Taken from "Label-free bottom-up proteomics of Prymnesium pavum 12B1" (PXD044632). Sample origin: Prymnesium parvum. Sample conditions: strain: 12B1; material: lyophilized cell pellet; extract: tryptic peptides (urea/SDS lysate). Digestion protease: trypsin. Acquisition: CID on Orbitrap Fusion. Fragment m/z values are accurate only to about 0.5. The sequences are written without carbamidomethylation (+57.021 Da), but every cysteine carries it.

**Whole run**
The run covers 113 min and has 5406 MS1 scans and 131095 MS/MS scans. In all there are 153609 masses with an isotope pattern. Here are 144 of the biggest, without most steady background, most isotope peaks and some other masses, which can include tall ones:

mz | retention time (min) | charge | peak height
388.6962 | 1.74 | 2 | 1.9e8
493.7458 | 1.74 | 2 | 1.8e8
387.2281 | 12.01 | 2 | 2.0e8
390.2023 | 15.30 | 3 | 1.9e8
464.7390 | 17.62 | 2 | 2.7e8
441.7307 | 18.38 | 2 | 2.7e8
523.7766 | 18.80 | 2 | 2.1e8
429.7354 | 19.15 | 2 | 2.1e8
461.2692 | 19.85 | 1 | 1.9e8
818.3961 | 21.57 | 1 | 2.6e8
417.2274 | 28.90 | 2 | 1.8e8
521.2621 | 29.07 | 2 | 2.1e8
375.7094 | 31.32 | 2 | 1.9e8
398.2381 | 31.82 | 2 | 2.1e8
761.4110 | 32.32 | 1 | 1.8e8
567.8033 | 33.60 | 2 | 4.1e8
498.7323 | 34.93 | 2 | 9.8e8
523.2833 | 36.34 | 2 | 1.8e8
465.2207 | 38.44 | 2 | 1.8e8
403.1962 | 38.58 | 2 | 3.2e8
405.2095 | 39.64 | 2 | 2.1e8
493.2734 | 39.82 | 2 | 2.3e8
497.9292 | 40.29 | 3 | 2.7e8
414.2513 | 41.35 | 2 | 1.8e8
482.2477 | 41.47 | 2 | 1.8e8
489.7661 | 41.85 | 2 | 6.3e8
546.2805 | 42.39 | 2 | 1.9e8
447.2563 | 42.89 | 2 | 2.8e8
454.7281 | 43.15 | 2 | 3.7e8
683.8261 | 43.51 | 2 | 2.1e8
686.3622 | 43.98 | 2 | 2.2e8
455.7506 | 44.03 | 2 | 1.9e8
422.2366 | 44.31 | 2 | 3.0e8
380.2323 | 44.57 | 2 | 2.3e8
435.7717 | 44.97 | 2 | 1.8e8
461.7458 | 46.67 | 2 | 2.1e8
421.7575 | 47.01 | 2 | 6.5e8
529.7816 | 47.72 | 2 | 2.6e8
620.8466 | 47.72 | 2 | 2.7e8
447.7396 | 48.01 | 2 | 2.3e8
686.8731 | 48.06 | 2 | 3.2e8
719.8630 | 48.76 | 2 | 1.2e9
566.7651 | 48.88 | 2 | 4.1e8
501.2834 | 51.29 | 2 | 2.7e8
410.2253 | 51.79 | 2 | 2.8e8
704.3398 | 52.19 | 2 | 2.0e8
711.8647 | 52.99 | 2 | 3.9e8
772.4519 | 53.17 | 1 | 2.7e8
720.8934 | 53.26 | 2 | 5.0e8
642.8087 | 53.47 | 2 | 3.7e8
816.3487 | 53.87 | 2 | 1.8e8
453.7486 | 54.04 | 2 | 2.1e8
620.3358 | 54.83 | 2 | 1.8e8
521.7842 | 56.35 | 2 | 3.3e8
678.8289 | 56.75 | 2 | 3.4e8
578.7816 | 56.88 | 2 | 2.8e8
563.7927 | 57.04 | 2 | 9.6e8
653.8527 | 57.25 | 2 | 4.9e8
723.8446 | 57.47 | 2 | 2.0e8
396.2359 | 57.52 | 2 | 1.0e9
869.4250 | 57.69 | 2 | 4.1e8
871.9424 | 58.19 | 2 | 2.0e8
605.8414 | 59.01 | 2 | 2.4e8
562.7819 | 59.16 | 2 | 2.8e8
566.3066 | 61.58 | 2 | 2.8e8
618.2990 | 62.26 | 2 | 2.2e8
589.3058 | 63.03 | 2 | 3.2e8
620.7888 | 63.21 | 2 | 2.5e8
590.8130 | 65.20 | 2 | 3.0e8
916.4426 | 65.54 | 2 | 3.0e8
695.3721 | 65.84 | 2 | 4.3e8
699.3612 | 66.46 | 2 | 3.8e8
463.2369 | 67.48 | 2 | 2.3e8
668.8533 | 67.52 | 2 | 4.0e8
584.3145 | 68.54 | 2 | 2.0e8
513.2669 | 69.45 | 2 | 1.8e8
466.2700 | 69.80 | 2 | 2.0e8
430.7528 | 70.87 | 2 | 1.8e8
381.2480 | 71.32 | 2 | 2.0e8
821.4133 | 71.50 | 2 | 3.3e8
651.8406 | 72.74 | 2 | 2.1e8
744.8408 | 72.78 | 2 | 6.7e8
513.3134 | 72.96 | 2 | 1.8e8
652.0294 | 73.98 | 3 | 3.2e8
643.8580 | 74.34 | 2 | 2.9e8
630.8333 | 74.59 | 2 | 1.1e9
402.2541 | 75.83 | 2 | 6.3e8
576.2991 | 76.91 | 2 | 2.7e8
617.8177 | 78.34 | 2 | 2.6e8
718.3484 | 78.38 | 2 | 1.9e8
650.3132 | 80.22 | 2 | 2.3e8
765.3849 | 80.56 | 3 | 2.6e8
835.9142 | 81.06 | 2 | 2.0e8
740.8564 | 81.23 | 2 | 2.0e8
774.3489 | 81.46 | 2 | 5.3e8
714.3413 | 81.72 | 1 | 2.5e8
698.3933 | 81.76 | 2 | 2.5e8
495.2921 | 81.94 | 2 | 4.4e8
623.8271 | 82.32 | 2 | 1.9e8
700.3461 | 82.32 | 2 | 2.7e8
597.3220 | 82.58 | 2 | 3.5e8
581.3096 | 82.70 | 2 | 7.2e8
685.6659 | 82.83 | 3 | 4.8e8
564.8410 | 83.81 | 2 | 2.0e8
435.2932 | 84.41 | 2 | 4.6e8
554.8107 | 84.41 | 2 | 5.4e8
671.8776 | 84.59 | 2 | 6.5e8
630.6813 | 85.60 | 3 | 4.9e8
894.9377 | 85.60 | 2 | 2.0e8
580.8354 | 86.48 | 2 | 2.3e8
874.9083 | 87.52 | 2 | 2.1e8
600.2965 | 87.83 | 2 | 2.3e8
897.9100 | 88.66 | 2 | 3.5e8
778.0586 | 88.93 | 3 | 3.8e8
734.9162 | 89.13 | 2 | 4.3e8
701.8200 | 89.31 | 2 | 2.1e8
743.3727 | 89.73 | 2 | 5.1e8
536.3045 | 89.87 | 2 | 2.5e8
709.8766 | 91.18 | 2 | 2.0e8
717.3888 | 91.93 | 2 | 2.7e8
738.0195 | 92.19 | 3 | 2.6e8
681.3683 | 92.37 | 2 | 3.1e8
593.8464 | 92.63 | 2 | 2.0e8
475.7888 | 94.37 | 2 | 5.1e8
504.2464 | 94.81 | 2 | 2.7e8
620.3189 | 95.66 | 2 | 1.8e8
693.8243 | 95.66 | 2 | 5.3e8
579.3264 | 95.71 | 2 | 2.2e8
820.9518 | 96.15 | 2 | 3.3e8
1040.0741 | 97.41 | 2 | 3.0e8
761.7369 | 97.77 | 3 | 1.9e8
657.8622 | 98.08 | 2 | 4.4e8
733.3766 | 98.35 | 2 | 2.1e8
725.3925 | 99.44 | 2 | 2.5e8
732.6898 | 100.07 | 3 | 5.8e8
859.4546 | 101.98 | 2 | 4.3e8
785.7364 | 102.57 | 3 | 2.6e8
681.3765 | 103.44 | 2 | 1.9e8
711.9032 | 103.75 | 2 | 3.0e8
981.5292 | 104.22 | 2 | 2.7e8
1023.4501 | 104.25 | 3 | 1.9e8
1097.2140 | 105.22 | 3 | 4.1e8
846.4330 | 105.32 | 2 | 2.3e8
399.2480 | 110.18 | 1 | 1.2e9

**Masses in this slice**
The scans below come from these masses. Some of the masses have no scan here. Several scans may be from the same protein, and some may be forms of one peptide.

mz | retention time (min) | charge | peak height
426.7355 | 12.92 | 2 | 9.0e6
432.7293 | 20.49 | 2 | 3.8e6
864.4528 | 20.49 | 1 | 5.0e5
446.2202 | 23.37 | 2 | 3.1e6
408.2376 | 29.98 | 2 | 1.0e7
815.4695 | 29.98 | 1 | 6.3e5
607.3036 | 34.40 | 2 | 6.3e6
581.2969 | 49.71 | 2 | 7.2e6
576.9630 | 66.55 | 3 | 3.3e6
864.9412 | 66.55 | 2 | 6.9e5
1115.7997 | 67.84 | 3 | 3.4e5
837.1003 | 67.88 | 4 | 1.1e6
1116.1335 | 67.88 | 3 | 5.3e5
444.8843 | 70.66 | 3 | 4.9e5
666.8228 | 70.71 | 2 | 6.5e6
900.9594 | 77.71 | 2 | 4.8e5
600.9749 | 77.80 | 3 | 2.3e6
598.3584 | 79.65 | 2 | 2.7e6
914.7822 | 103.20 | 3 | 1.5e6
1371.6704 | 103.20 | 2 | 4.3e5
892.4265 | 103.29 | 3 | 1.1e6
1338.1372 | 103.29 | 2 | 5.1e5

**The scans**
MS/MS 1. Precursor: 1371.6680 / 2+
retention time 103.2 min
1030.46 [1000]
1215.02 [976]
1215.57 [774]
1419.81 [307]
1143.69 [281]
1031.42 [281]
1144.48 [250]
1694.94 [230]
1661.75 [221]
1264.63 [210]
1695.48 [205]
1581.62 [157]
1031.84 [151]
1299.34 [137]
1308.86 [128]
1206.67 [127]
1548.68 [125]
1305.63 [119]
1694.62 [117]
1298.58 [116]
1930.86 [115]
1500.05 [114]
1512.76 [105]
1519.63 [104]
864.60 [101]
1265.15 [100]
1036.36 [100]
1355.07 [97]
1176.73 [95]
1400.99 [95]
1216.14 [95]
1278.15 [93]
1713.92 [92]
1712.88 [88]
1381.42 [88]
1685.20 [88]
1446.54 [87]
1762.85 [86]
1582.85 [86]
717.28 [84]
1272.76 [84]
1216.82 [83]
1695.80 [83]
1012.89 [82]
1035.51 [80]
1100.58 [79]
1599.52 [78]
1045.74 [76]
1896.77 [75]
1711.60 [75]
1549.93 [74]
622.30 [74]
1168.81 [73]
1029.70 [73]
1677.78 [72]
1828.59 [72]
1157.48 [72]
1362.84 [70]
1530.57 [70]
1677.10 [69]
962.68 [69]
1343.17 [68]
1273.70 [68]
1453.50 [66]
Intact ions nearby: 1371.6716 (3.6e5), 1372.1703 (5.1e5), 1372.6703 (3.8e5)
Assignment: ITVPEGAGPGTTLEFELPSEEAGSTPR, high
Protein: PH domain-containing protein (AB1Y20_014617, A0AB34ICK0)
What each peak is: [(717.28, "y_7"), (1030.46, "y_10"), (1031.42, "y_10 M+1"), (1143.69, "y_11"), (1157.48, "y_23-H2O++"), (1215.02, "y_24++"), (1264.63, "y_25++"), (1272.76, "y_12"), (1273.70, "y_12 M+1"), (1305.63, "b_14-H2O"), (1362.84, "p-H2O++"), (1419.81, "y_13"), (1530.57, "y_14-H2O"), (1548.68, "y_14"), (1661.75, "y_15"), (1694.94, "b_17-H2O"), (1712.88, "b_17"), (1713.92, "b_17 M+1"), (1762.85, "y_16")]

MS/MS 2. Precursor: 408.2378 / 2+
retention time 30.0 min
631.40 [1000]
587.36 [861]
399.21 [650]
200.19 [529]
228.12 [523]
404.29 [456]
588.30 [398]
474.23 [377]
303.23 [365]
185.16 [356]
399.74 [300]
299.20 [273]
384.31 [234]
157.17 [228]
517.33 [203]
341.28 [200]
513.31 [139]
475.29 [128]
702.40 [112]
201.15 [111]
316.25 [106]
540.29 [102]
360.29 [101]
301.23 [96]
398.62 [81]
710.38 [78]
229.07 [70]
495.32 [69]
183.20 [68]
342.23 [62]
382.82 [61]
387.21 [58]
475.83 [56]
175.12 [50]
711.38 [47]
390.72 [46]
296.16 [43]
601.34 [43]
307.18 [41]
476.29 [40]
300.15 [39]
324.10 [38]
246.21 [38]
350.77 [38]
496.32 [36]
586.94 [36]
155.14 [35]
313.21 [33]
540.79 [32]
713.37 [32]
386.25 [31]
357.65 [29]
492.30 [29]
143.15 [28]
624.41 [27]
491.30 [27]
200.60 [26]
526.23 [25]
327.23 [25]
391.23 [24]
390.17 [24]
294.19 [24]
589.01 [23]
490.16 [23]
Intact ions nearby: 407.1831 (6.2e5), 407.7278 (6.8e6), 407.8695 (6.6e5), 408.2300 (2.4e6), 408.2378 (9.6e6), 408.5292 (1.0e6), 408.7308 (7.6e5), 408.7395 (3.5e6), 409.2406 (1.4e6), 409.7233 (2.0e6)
Assignment: LANLTGAR, very high
Protein: PROP1-like PPR domain-containing protein (AB1Y20_016988, A0AB34I7K7)
What each peak is: [(157.17, "a_2 or y_1-H2O"), (175.12, "y_1"), (185.16, "b_2"), (228.12, "y_2-H2O"), (246.21, "y_2"), (299.20, "b_3"), (303.23, "y_3"), (316.25, "y_6++"), (384.31, "a_4"), (386.25, "y_4-H2O"), (387.21, "y_4-NH3"), (399.21, "p-H2O++"), (404.29, "y_4"), (495.32, "b_5-H2O"), (513.31, "b_5"), (517.33, "y_5"), (624.41, "b_7-NH3"), (631.40, "y_6"), (702.40, "y_7")]

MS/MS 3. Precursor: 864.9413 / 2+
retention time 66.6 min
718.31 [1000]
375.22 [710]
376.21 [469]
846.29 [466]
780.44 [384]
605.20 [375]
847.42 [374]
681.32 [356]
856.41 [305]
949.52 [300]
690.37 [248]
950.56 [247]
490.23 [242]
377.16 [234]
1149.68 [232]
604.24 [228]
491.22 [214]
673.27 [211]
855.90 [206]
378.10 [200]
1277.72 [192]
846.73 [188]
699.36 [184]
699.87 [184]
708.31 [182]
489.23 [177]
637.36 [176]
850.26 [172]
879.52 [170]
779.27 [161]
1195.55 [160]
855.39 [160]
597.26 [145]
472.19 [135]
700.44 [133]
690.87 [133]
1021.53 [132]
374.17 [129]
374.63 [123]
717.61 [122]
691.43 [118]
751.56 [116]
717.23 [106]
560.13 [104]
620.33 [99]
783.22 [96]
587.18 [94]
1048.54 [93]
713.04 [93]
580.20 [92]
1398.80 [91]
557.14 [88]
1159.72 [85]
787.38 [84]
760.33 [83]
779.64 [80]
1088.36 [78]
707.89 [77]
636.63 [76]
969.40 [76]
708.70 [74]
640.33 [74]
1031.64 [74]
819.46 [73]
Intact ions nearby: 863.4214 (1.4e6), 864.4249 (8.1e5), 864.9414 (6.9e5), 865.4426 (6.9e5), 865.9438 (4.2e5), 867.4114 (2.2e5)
Assignment: LNSHQQAAVVFNCLK, very high
Protein: PROP1-like PPR domain-containing protein (AB1Y20_016988, A0AB34I7K7)
What each peak is: [(580.20, "b_5"), (681.32, "y_5"), (690.37, "b_6-H2O"), (707.89, "y_12++"), (708.31, "b_6"), (751.56, "y_13++"), (779.27, "b_7"), (780.44, "y_6"), (856.41, "p-H2O++"), (879.52, "y_7"), (949.52, "b_9"), (950.56, "y_8"), (1021.53, "y_9"), (1031.64, "b_10-NH3"), (1048.54, "b_10"), (1149.68, "y_10"), (1195.55, "b_11"), (1277.72, "y_11")]

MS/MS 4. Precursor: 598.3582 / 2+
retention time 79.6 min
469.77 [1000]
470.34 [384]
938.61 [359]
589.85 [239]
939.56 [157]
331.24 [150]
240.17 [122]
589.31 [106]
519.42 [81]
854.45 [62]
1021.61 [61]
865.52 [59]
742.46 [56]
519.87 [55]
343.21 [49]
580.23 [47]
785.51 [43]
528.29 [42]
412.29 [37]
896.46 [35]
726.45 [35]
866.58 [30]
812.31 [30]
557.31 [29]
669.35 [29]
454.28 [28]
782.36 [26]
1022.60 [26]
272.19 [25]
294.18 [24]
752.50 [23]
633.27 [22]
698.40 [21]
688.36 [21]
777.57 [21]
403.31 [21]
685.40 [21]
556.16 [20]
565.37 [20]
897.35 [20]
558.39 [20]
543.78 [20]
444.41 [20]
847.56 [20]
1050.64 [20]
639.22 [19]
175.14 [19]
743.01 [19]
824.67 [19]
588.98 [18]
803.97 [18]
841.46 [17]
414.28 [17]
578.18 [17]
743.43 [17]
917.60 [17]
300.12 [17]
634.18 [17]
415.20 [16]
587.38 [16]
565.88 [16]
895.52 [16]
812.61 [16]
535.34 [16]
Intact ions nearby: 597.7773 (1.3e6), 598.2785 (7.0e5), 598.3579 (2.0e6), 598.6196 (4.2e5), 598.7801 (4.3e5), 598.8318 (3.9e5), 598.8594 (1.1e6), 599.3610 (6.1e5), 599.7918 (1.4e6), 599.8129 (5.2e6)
Assignment: GTVPVGQLIGVR, very high
Protein: PH domain-containing protein (AB1Y20_014617, A0AB34ICK0)
What each peak is: [(175.14, "y_1"), (240.17, "b_3-H2O"), (331.24, "y_3"), (343.21, "y_6++"), (454.28, "b_5"), (469.77, "y_9++"), (519.42, "y_10++"), (557.31, "y_5"), (589.31, "p-H2O++"), (685.40, "y_6"), (742.46, "y_7"), (752.50, "b_8"), (865.52, "b_9"), (866.58, "b_9 M+1"), (938.61, "y_9"), (939.56, "y_9 M+1"), (1021.61, "b_11"), (1022.60, "b_11 M+1")]

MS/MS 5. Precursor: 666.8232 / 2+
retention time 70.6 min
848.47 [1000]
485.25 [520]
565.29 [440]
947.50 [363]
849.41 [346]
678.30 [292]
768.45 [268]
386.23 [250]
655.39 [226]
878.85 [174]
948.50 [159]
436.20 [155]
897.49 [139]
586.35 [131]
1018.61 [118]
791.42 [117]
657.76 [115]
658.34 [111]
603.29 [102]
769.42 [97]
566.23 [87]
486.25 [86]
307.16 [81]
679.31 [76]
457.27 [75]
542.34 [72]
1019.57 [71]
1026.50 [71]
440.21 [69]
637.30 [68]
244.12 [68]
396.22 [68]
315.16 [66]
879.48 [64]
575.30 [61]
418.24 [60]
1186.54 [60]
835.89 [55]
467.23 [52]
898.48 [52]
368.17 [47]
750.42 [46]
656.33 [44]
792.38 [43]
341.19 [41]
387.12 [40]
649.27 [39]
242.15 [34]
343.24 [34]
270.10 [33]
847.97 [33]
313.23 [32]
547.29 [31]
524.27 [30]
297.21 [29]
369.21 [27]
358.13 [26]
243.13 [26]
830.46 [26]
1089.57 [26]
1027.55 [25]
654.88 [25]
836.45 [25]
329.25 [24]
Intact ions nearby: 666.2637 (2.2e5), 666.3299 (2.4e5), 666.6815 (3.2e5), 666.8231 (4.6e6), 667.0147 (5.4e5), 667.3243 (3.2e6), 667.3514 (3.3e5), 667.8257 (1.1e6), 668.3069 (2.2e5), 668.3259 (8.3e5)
Assignment: AGDAAVGLLEECK, very high
Protein: PROP1-like PPR domain-containing protein (AB1Y20_016988, A0AB34I7K7)
What each peak is: [(244.12, "b_3"), (297.21, "b_4-H2O"), (307.16, "y_2"), (315.16, "b_4"), (358.13, "a_5"), (368.17, "b_5-H2O"), (386.23, "b_5"), (387.12, "b_5 M+1"), (396.22, "y_6++"), (418.24, "y_3-H2O"), (436.20, "y_3"), (457.27, "a_6"), (467.23, "b_6-H2O"), (485.25, "b_6"), (486.25, "b_6 M+1"), (524.27, "b_7-H2O"), (542.34, "b_7"), (547.29, "y_4-H2O"), (565.29, "y_4"), (566.23, "y_4 M+1"), (603.29, "y_11++"), (637.30, "b_8-H2O"), (655.39, "b_8"), (656.33, "b_8 M+1"), (657.76, "p-H2O++"), (678.30, "y_5"), (679.31, "y_5 M+1"), (750.42, "b_9-H2O"), (768.45, "b_9"), (769.42, "b_9 M+1"), (791.42, "y_6"), (792.38, "y_6 M+1"), (830.46, "y_7-H2O"), (848.47, "y_7"), (849.41, "y_7 M+1"), (879.48, "b_10-H2O"), (897.49, "b_10"), (898.48, "b_10 M+1"), (947.50, "y_8"), (948.50, "y_8 M+1"), (1018.61, "y_9"), (1019.57, "y_9 M+1"), (1026.50, "b_11"), (1027.55, "b_11 M+1"), (1089.57, "y_10"), (1186.54, "b_12")]

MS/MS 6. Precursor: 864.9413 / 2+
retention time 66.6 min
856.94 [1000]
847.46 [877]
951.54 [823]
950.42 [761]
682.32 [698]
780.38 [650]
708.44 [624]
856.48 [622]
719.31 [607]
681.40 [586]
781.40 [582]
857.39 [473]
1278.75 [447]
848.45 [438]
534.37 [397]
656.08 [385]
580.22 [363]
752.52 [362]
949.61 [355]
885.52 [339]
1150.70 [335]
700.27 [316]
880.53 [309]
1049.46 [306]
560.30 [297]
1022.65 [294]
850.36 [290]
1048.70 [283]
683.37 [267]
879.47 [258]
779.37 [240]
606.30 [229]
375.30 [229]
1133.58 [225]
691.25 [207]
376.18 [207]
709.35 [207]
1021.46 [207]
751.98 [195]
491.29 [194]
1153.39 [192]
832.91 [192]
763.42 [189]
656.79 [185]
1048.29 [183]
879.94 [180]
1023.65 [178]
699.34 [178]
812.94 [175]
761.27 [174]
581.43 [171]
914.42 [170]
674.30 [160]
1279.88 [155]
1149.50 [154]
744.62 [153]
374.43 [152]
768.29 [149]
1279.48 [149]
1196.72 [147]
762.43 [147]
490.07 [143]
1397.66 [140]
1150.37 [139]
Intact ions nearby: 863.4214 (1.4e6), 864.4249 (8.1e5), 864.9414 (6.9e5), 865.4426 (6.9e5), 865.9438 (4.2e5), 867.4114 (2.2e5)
Same precursor as scan 3 and at about the same time. The peaks in common include scan 3's b_9, b_10, y_5, y_6, y_7, y_8, y_9 and y_10.
Assignment: LNSHQQAAVVFNCLK, very high
Protein: PROP1-like PPR domain-containing protein (AB1Y20_016988, A0AB34I7K7)
What each peak is: [(534.37, "y_4"), (580.22, "b_5"), (681.40, "y_5"), (691.25, "b_6-NH3"), (708.44, "b_6"), (709.35, "b_6 M+1"), (761.27, "b_7-H2O"), (763.42, "y_6-NH3"), (779.37, "b_7"), (780.38, "y_6"), (850.36, "b_8"), (879.47, "y_7"), (949.61, "b_9"), (950.42, "y_8"), (1021.46, "y_9"), (1048.70, "b_10"), (1149.50, "y_10"), (1150.37, "y_10 M+1"), (1397.66, "y_12-NH3")]

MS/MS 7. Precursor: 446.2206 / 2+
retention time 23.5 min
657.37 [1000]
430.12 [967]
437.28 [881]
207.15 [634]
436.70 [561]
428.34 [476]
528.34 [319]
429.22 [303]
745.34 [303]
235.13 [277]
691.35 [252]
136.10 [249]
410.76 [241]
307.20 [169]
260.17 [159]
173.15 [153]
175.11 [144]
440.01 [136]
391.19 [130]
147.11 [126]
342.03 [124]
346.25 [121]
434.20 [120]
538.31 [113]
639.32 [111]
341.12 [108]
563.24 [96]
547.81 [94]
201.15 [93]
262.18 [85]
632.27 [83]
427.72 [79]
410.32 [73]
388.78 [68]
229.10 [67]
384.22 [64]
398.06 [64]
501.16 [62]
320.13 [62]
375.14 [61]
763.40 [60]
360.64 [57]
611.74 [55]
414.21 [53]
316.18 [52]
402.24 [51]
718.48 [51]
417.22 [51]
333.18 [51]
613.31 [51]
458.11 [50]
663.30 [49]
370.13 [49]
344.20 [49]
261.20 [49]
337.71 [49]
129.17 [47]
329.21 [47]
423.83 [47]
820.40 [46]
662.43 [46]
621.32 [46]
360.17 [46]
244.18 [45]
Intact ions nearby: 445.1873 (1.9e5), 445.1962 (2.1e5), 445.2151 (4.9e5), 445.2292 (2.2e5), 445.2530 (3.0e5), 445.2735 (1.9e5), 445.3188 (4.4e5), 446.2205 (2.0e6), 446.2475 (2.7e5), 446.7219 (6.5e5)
Assignment: AYEHMLK, high
Protein: PROP1-like PPR domain-containing protein (AB1Y20_016988, A0AB34I7K7)
What each peak is: [(129.17, "y_1-H2O"), (136.10, "immonium Y"), (147.11, "y_1"), (207.15, "a_2"), (235.13, "b_2"), (260.17, "y_2"), (329.21, "y_5++"), (346.25, "b_3-H2O"), (391.19, "y_3"), (410.76, "y_6++"), (437.28, "p-H2O++"), (501.16, "b_4"), (528.34, "y_4"), (632.27, "b_5"), (639.32, "y_5-H2O"), (657.37, "y_5"), (745.34, "b_6"), (820.40, "y_6")]

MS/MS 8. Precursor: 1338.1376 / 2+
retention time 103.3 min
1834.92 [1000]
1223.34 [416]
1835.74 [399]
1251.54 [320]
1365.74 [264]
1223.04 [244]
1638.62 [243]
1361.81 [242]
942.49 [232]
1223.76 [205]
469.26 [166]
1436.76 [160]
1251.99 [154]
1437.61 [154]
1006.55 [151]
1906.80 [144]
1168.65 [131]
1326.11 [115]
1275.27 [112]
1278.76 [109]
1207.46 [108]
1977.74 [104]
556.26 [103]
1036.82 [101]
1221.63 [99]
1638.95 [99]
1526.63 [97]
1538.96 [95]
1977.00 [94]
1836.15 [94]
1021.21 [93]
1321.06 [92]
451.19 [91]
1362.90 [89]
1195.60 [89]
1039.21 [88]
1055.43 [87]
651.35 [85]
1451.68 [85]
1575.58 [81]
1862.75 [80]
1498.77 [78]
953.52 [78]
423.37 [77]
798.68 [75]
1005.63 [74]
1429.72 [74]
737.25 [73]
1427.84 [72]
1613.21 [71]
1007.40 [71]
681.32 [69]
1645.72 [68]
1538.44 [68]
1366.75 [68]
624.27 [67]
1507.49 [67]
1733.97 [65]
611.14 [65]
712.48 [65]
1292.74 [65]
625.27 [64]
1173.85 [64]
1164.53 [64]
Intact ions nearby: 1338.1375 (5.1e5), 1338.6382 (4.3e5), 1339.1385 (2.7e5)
Assignment: ETPGAAGDAAPVMAANPVIETGVYMSR, very high
Protein: PH domain-containing protein (AB1Y20_014617, A0AB34ICK0)
What each peak is: [(556.26, "y_4"), (681.32, "b_8-H2O"), (712.48, "y_6"), (942.49, "y_8"), (953.52, "y_18++"), (1055.43, "y_9"), (1168.65, "b_13"), (1221.63, "b_14-H2O"), (1223.34, "y_25++"), (1251.54, "y_11"), (1292.74, "b_15-H2O"), (1365.74, "y_12"), (1366.75, "y_12 M+1"), (1436.76, "y_13"), (1437.61, "y_13 M+1"), (1638.95, "y_15"), (1733.97, "b_19"), (1834.92, "y_17"), (1835.74, "y_17 M+1"), (1977.00, "y_19")]

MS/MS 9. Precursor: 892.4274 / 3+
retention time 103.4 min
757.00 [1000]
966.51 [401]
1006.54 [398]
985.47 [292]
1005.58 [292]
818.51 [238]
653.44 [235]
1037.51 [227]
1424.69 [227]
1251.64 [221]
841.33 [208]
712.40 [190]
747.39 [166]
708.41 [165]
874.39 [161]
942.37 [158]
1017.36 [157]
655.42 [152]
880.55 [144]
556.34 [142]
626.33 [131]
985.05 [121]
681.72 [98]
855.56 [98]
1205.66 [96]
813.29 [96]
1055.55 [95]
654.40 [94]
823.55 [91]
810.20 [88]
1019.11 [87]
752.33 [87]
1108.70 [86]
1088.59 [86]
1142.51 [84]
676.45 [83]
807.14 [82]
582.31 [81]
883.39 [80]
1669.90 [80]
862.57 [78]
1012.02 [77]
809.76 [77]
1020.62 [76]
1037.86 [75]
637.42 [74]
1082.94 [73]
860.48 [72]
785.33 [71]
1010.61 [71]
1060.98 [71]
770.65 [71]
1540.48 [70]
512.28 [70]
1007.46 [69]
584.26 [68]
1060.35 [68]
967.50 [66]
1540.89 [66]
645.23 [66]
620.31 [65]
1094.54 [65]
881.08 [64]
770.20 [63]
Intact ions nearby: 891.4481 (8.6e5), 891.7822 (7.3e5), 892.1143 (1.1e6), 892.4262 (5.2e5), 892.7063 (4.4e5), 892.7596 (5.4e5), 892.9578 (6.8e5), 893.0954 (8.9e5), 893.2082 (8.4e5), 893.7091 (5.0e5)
Same neutral mass as scan 8, at another charge and at about the same time. Shared peaks include scan 8's y_6, y_8, y_9 and y_11.
Assignment: ETPGAAGDAAPVMAANPVIETGVYMSR, high
Protein: PH domain-containing protein (AB1Y20_014617, A0AB34ICK0)
What each peak is: [(556.34, "y_4 or a_7"), (584.26, "b_7"), (620.31, "b_14++"), (626.33, "y_11++"), (637.42, "y_5-H2O"), (655.42, "y_5"), (712.40, "y_6"), (752.33, "b_9-H2O or b_17-H2O++"), (813.29, "y_7"), (841.33, "b_10"), (860.48, "y_16-H2O++"), (942.37, "y_8"), (1037.51, "b_12 or y_9-H2O"), (1055.55, "y_9"), (1142.51, "b_24++"), (1251.64, "y_11"), (1424.69, "b_16")]

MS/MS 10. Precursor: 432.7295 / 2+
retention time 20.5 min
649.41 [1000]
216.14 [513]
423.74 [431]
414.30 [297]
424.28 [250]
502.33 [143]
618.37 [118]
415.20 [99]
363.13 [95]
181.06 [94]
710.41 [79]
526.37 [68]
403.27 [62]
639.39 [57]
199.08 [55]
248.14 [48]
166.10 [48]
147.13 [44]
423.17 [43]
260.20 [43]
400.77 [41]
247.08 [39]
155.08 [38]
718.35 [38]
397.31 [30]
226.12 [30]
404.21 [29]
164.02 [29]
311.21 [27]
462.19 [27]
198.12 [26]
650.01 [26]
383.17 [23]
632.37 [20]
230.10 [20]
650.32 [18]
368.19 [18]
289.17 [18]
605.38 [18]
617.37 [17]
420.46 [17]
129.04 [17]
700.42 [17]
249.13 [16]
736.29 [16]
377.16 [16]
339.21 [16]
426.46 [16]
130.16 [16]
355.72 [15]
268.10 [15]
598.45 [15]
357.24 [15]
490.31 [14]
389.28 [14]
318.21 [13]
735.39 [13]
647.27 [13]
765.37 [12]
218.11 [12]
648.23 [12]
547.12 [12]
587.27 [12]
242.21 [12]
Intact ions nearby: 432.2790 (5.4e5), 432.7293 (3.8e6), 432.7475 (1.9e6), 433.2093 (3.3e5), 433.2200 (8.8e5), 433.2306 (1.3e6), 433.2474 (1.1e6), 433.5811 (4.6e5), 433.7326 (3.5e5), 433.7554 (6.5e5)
Assignment: SQFVNAAK, very high
Protein: PH domain-containing protein (AB1Y20_014617, A0AB34ICK0)
What each peak is: [(147.13, "y_1"), (198.12, "b_2-H2O"), (199.08, "b_2-NH3"), (216.14, "b_2"), (363.13, "b_3"), (403.27, "y_4"), (423.74, "p-H2O++"), (462.19, "b_4"), (502.33, "y_5"), (649.41, "y_6"), (718.35, "b_7")]

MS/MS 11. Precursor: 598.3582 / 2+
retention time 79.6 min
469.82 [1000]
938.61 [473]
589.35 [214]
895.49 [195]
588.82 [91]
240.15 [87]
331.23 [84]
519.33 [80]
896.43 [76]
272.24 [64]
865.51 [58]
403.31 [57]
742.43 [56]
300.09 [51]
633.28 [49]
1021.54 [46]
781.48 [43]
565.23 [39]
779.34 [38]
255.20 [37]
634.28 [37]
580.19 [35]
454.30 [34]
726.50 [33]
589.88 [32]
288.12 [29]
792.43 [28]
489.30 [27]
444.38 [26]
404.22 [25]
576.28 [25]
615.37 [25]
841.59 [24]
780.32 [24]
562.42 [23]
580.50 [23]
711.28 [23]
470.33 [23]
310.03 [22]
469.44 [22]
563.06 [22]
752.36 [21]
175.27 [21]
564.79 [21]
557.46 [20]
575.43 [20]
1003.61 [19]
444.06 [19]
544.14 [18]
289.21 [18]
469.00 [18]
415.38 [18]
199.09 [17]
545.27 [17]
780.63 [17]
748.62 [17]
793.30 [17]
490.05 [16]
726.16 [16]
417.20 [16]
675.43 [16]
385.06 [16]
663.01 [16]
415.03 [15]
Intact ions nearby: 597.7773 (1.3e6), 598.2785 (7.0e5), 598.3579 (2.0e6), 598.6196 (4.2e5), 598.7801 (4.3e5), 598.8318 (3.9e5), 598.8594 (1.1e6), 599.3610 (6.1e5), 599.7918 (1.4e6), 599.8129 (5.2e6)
Same precursor as scan 4 and at about the same time. Recurring here: that scan's b_9, b_11, y_1, y_3, y_7, y_9, y_9++ and y_10++.
Assignment: GTVPVGQLIGVR, very high
Protein: PH domain-containing protein (AB1Y20_014617, A0AB34ICK0)
What each peak is: [(175.27, "y_1"), (240.15, "b_3-H2O"), (331.23, "y_3"), (444.38, "y_4"), (454.30, "b_5"), (469.82, "y_9++"), (519.33, "y_10++"), (589.35, "p-H2O++"), (742.43, "y_7"), (752.36, "b_8"), (841.59, "y_8"), (865.51, "b_9"), (938.61, "y_9"), (1003.61, "b_11-H2O"), (1021.54, "b_11")]

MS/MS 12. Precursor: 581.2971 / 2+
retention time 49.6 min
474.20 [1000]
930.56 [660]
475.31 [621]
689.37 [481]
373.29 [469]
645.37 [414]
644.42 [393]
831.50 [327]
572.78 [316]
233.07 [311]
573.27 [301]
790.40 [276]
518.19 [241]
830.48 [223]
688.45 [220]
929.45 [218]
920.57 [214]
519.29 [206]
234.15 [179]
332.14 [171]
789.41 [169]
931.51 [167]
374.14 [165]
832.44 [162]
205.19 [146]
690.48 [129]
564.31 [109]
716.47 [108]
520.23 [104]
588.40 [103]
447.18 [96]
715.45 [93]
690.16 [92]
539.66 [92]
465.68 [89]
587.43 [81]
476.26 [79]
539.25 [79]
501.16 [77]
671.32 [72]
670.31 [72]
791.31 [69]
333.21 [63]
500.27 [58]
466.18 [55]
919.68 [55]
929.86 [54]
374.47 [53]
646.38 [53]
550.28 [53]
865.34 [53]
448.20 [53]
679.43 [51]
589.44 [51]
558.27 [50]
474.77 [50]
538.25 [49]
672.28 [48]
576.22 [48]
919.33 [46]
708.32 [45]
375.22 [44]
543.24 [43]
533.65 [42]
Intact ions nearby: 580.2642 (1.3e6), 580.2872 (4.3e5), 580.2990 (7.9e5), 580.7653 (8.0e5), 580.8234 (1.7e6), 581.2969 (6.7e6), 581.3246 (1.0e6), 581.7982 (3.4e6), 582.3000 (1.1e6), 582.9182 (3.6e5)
Assignment: TMVDAGITPTR, very high
Protein: PROP1-like PPR domain-containing protein (AB1Y20_016988, A0AB34I7K7)
What each peak is: [(205.19, "a_2"), (233.07, "b_2"), (332.14, "b_3"), (373.29, "y_3"), (374.14, "y_3 M+1"), (447.18, "b_4"), (474.20, "y_4"), (500.27, "b_5-H2O"), (518.19, "b_5"), (572.78, "p-H2O++"), (573.27, "p-NH3++"), (587.43, "y_5"), (644.42, "y_6"), (670.31, "b_7-H2O"), (688.45, "b_7"), (715.45, "y_7"), (789.41, "b_8"), (830.48, "y_8"), (929.45, "y_9")]

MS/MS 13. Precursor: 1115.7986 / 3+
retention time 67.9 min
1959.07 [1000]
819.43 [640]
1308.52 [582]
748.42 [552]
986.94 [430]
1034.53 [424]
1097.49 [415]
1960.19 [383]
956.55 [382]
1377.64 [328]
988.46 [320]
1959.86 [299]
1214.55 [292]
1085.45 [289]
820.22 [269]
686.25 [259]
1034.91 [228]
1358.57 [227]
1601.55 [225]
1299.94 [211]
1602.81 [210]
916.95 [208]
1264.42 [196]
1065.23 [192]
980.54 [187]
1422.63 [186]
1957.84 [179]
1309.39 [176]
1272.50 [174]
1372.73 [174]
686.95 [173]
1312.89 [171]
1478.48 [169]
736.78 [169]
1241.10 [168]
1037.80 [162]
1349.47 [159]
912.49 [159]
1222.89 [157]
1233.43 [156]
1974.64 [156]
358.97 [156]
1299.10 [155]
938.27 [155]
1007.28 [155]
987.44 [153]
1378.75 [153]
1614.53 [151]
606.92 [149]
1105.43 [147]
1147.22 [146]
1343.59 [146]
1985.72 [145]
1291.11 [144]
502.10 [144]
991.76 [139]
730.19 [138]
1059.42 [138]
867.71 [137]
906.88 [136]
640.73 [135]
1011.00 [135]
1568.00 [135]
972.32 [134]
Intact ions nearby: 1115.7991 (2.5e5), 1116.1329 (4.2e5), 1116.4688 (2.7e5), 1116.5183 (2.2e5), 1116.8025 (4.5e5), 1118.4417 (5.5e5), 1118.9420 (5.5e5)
Assignment: EDAGEEVGNAQKEEEEEEEEEHAEEITTR, very high
Protein: PH domain-containing protein (AB1Y20_014617, A0AB34ICK0)
What each peak is: [(502.10, "b_5"), (730.19, "b_7"), (736.78, "y_12++"), (748.42, "y_6"), (819.43, "y_7"), (956.55, "y_8"), (972.32, "b_10"), (991.76, "y_25+++"), (1011.00, "y_26+++"), (1034.53, "y_27+++"), (1059.42, "y_17++"), (1085.45, "y_9"), (1214.55, "y_10"), (1222.89, "y_20++"), (1264.42, "b_22++"), (1308.52, "y_22++"), (1343.59, "y_11"), (1358.57, "y_23++"), (1422.63, "y_24++"), (1601.55, "y_13")]

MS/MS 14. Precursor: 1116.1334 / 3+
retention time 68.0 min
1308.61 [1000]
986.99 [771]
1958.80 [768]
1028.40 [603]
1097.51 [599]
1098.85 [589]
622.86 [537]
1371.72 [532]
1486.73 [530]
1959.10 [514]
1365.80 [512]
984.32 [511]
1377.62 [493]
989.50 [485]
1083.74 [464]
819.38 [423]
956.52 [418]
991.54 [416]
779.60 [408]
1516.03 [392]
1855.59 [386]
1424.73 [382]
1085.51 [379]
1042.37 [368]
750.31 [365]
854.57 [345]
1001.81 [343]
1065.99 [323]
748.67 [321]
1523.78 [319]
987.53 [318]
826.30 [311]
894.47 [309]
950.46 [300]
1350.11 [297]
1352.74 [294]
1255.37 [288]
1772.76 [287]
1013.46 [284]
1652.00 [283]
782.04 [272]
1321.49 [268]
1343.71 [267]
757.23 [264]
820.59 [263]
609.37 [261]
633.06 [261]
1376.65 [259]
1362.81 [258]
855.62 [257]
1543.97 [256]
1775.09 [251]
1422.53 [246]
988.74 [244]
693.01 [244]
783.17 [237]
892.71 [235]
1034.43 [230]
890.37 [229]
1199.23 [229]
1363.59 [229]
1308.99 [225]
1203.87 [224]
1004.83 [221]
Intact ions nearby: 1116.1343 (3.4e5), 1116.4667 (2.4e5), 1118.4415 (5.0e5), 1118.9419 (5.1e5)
Assignment: EDAGEEVGNAQKEEEEEEEEEHAEEITTR selected as M+1, high
Protein: PH domain-containing protein (AB1Y20_014617, A0AB34ICK0)
What each peak is: [(819.38, "y_7"), (956.52, "y_8"), (1001.81, "b_18++"), (1034.43, "y_27+++"), (1085.51, "y_9"), (1255.37, "b_22-H2O++ or b_22-NH3++"), (1308.61, "y_22++"), (1343.71, "y_11"), (1422.53, "y_24++"), (1486.73, "b_14"), (1516.03, "y_26++")]

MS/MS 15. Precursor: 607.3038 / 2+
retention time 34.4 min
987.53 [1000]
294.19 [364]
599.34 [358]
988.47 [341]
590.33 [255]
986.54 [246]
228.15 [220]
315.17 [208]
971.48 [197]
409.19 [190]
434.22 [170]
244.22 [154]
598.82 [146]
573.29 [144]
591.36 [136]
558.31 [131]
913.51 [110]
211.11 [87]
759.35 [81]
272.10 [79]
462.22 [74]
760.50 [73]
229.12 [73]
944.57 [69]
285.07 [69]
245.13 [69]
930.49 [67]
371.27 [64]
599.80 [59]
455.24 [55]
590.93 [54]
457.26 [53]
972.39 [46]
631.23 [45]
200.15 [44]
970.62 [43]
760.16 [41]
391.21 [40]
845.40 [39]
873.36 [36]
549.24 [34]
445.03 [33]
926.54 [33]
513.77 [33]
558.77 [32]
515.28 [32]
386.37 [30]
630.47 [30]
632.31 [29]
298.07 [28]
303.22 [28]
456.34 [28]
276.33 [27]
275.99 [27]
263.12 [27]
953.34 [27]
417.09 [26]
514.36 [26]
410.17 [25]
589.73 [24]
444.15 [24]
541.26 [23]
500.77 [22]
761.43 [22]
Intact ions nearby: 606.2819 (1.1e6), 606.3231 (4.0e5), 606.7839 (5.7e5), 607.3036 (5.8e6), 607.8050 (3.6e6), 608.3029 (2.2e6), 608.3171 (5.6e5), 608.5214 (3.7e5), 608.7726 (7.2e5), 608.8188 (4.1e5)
Assignment: VQGGLEDEAAPK, very high
Protein: PH domain-containing protein (AB1Y20_014617, A0AB34ICK0)
What each peak is: [(200.15, "a_2"), (211.11, "b_2-NH3"), (228.15, "b_2"), (244.22, "y_2"), (285.07, "b_3"), (315.17, "y_3"), (386.37, "y_4"), (455.24, "b_5"), (515.28, "y_5"), (759.35, "y_7"), (760.16, "y_7 M+1"), (953.34, "b_10-NH3"), (986.54, "y_10")]

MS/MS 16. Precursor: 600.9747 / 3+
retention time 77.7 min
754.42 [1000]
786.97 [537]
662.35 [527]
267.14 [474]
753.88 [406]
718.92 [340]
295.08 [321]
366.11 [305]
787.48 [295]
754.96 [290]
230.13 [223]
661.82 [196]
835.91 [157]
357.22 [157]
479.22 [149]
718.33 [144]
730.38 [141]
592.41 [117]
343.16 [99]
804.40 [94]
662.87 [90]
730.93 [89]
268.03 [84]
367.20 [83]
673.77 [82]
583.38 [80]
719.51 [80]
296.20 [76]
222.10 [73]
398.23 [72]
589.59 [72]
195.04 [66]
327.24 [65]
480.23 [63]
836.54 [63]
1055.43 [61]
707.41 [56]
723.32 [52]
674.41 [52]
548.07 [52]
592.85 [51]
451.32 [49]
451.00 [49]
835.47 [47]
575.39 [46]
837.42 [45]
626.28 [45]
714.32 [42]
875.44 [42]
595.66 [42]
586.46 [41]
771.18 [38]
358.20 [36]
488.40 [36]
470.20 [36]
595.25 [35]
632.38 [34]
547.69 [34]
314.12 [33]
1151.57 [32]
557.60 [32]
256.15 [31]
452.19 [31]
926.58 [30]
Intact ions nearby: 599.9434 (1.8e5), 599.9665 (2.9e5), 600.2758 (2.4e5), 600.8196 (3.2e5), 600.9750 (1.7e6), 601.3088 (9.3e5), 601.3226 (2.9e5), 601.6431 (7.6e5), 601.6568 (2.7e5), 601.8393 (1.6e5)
Assignment: MYAIEVPDGAKPGDPIK, very high
Protein: PH domain-containing protein (AB1Y20_014617, A0AB34ICK0)
What each peak is: [(267.14, "a_2"), (295.08, "b_2"), (357.22, "y_3"), (358.20, "y_3 M+1"), (366.11, "b_3"), (367.20, "b_3 M+1"), (479.22, "b_4"), (480.23, "b_4 M+1"), (547.69, "y_11++"), (626.28, "y_6"), (662.35, "y_13++"), (707.41, "b_6"), (718.33, "y_14++"), (753.88, "y_15++"), (754.42, "y_7"), (804.40, "b_7"), (835.91, "y_16++")]

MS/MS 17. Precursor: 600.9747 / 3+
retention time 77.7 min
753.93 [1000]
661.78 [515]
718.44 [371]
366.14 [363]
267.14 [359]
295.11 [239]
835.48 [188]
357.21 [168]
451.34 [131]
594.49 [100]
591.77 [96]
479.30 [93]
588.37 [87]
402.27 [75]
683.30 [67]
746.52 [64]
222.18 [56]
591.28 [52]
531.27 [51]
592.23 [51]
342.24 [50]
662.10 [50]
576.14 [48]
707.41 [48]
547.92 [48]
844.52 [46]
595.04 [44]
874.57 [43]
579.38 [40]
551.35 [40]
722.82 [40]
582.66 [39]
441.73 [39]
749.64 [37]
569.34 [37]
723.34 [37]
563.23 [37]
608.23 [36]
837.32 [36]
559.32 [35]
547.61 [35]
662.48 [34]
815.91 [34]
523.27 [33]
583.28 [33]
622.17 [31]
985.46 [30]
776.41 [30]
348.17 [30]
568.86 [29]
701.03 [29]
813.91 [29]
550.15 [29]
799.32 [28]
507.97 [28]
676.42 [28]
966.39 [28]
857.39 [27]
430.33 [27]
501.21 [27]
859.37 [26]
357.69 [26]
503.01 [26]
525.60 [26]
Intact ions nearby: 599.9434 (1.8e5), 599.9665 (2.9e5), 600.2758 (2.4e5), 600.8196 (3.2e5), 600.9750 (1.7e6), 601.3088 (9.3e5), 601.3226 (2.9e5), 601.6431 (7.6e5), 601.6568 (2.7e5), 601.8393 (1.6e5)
Same precursor as scan 16 and at about the same time. The peaks in common include scan 16's b_3, b_4, b_6, y_3, y_11++, y_14++, y_15++ and y_16++.
Assignment: MYAIEVPDGAKPGDPIK, very high
Protein: PH domain-containing protein (AB1Y20_014617, A0AB34ICK0)
What each peak is: [(267.14, "a_2"), (295.11, "b_2"), (348.17, "b_3-H2O"), (357.21, "y_3"), (366.14, "b_3"), (451.34, "b_8-H2O++"), (479.30, "b_4"), (547.92, "y_11++"), (588.37, "b_11++ or y_12-H2O++"), (608.23, "b_5"), (661.78, "y_13++"), (707.41, "b_6"), (718.44, "y_14++"), (722.82, "b_14++"), (753.93, "y_15++"), (835.48, "y_16++")]

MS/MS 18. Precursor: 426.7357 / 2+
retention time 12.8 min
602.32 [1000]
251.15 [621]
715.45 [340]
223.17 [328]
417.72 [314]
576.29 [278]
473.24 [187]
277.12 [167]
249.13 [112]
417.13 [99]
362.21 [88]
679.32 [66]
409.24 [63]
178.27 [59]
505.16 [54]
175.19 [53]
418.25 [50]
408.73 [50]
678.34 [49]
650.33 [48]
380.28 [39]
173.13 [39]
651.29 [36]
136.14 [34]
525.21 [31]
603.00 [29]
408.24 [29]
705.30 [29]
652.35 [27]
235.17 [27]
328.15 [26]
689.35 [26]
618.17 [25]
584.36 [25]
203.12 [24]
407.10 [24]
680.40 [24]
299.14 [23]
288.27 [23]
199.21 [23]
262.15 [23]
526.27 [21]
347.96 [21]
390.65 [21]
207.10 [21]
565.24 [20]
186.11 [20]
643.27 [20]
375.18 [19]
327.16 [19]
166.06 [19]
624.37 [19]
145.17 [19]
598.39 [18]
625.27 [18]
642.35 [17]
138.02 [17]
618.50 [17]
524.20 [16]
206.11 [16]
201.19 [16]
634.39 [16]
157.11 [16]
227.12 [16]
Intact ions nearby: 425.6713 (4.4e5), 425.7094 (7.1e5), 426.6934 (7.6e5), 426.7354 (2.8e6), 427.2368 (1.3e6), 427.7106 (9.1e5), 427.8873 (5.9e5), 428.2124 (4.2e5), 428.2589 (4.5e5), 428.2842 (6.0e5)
Assignment: HLEGQLR, moderate
Protein: PROP1-like PPR domain-containing protein (AB1Y20_016988, A0AB34I7K7), if the peptide is right
What each peak is: [(175.19, "y_1"), (223.17, "a_2"), (251.15, "b_2"), (288.27, "y_2"), (362.21, "b_3-H2O"), (380.28, "b_3"), (409.24, "a_4"), (417.72, "p-H2O++"), (473.24, "y_4"), (565.24, "b_5"), (584.36, "y_5-H2O"), (602.32, "y_5"), (650.33, "a_6"), (678.34, "b_6"), (715.45, "y_6")]

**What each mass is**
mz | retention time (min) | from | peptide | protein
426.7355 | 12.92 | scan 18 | HLEGQLR (uncertain) | PROP1-like PPR domain-containing protein (A0AB34I7K7), if the peptide is right
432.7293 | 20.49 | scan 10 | SQFVNAAK | PH domain-containing protein (A0AB34ICK0)
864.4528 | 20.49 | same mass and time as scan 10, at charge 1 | SQFVNAAK | PH domain-containing protein (A0AB34ICK0)
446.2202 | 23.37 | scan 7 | AYEHMLK | PROP1-like PPR domain-containing protein (A0AB34I7K7)
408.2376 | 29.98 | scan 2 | LANLTGAR | PROP1-like PPR domain-containing protein (A0AB34I7K7)
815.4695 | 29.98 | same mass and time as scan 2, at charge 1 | LANLTGAR | PROP1-like PPR domain-containing protein (A0AB34I7K7)
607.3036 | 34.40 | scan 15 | VQGGLEDEAAPK | PH domain-containing protein (A0AB34ICK0)
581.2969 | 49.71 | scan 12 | TMVDAGITPTR | PROP1-like PPR domain-containing protein (A0AB34I7K7)
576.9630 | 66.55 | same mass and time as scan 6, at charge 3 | LNSHQQAAVVFNCLK | PROP1-like PPR domain-containing protein (A0AB34I7K7)
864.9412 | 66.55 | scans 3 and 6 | LNSHQQAAVVFNCLK | PROP1-like PPR domain-containing protein (A0AB34I7K7)
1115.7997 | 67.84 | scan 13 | EDAGEEVGNAQKEEEEEEEEEHAEEITTR | PH domain-containing protein (A0AB34ICK0)
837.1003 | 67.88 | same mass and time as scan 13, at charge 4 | EDAGEEVGNAQKEEEEEEEEEHAEEITTR | PH domain-containing protein (A0AB34ICK0)
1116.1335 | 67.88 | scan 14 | EDAGEEVGNAQKEEEEEEEEEHAEEITTR selected as M+1 | PH domain-containing protein (A0AB34ICK0)
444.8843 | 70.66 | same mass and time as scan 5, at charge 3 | AGDAAVGLLEECK | PROP1-like PPR domain-containing protein (A0AB34I7K7)
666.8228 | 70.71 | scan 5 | AGDAAVGLLEECK | PROP1-like PPR domain-containing protein (A0AB34I7K7)
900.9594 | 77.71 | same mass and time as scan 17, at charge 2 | MYAIEVPDGAKPGDPIK | PH domain-containing protein (A0AB34ICK0)
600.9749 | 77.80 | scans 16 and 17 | MYAIEVPDGAKPGDPIK | PH domain-containing protein (A0AB34ICK0)
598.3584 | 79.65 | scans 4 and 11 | GTVPVGQLIGVR | PH domain-containing protein (A0AB34ICK0)
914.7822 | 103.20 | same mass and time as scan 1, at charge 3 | ITVPEGAGPGTTLEFELPSEEAGSTPR | PH domain-containing protein (A0AB34ICK0)
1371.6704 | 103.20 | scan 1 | ITVPEGAGPGTTLEFELPSEEAGSTPR | PH domain-containing protein (A0AB34ICK0)
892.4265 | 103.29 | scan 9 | ETPGAAGDAAPVMAANPVIETGVYMSR | PH domain-containing protein (A0AB34ICK0)
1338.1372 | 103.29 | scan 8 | ETPGAAGDAAPVMAANPVIETGVYMSR | PH domain-containing protein (A0AB34ICK0)

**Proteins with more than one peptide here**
- Scans 1, 4, 8, 9, 10, 11, 13, 14, 15, 16 and 17: 7 peptides of PH domain-containing protein (AB1Y20_014617, A0AB34ICK0). These scans cover residues 1-17, 29-55, 140-151, 201-212, 289-317 and 320-354 of its 369 residues.
- Scans 2, 3, 5, 6, 7 and 12: 5 peptides of PROP1-like PPR domain-containing protein (AB1Y20_016988, A0AB34I7K7). These scans cover residues 218-228, 300-306, 376-398 and 543-555 of its 612 residues. Scan 18 may belong here too.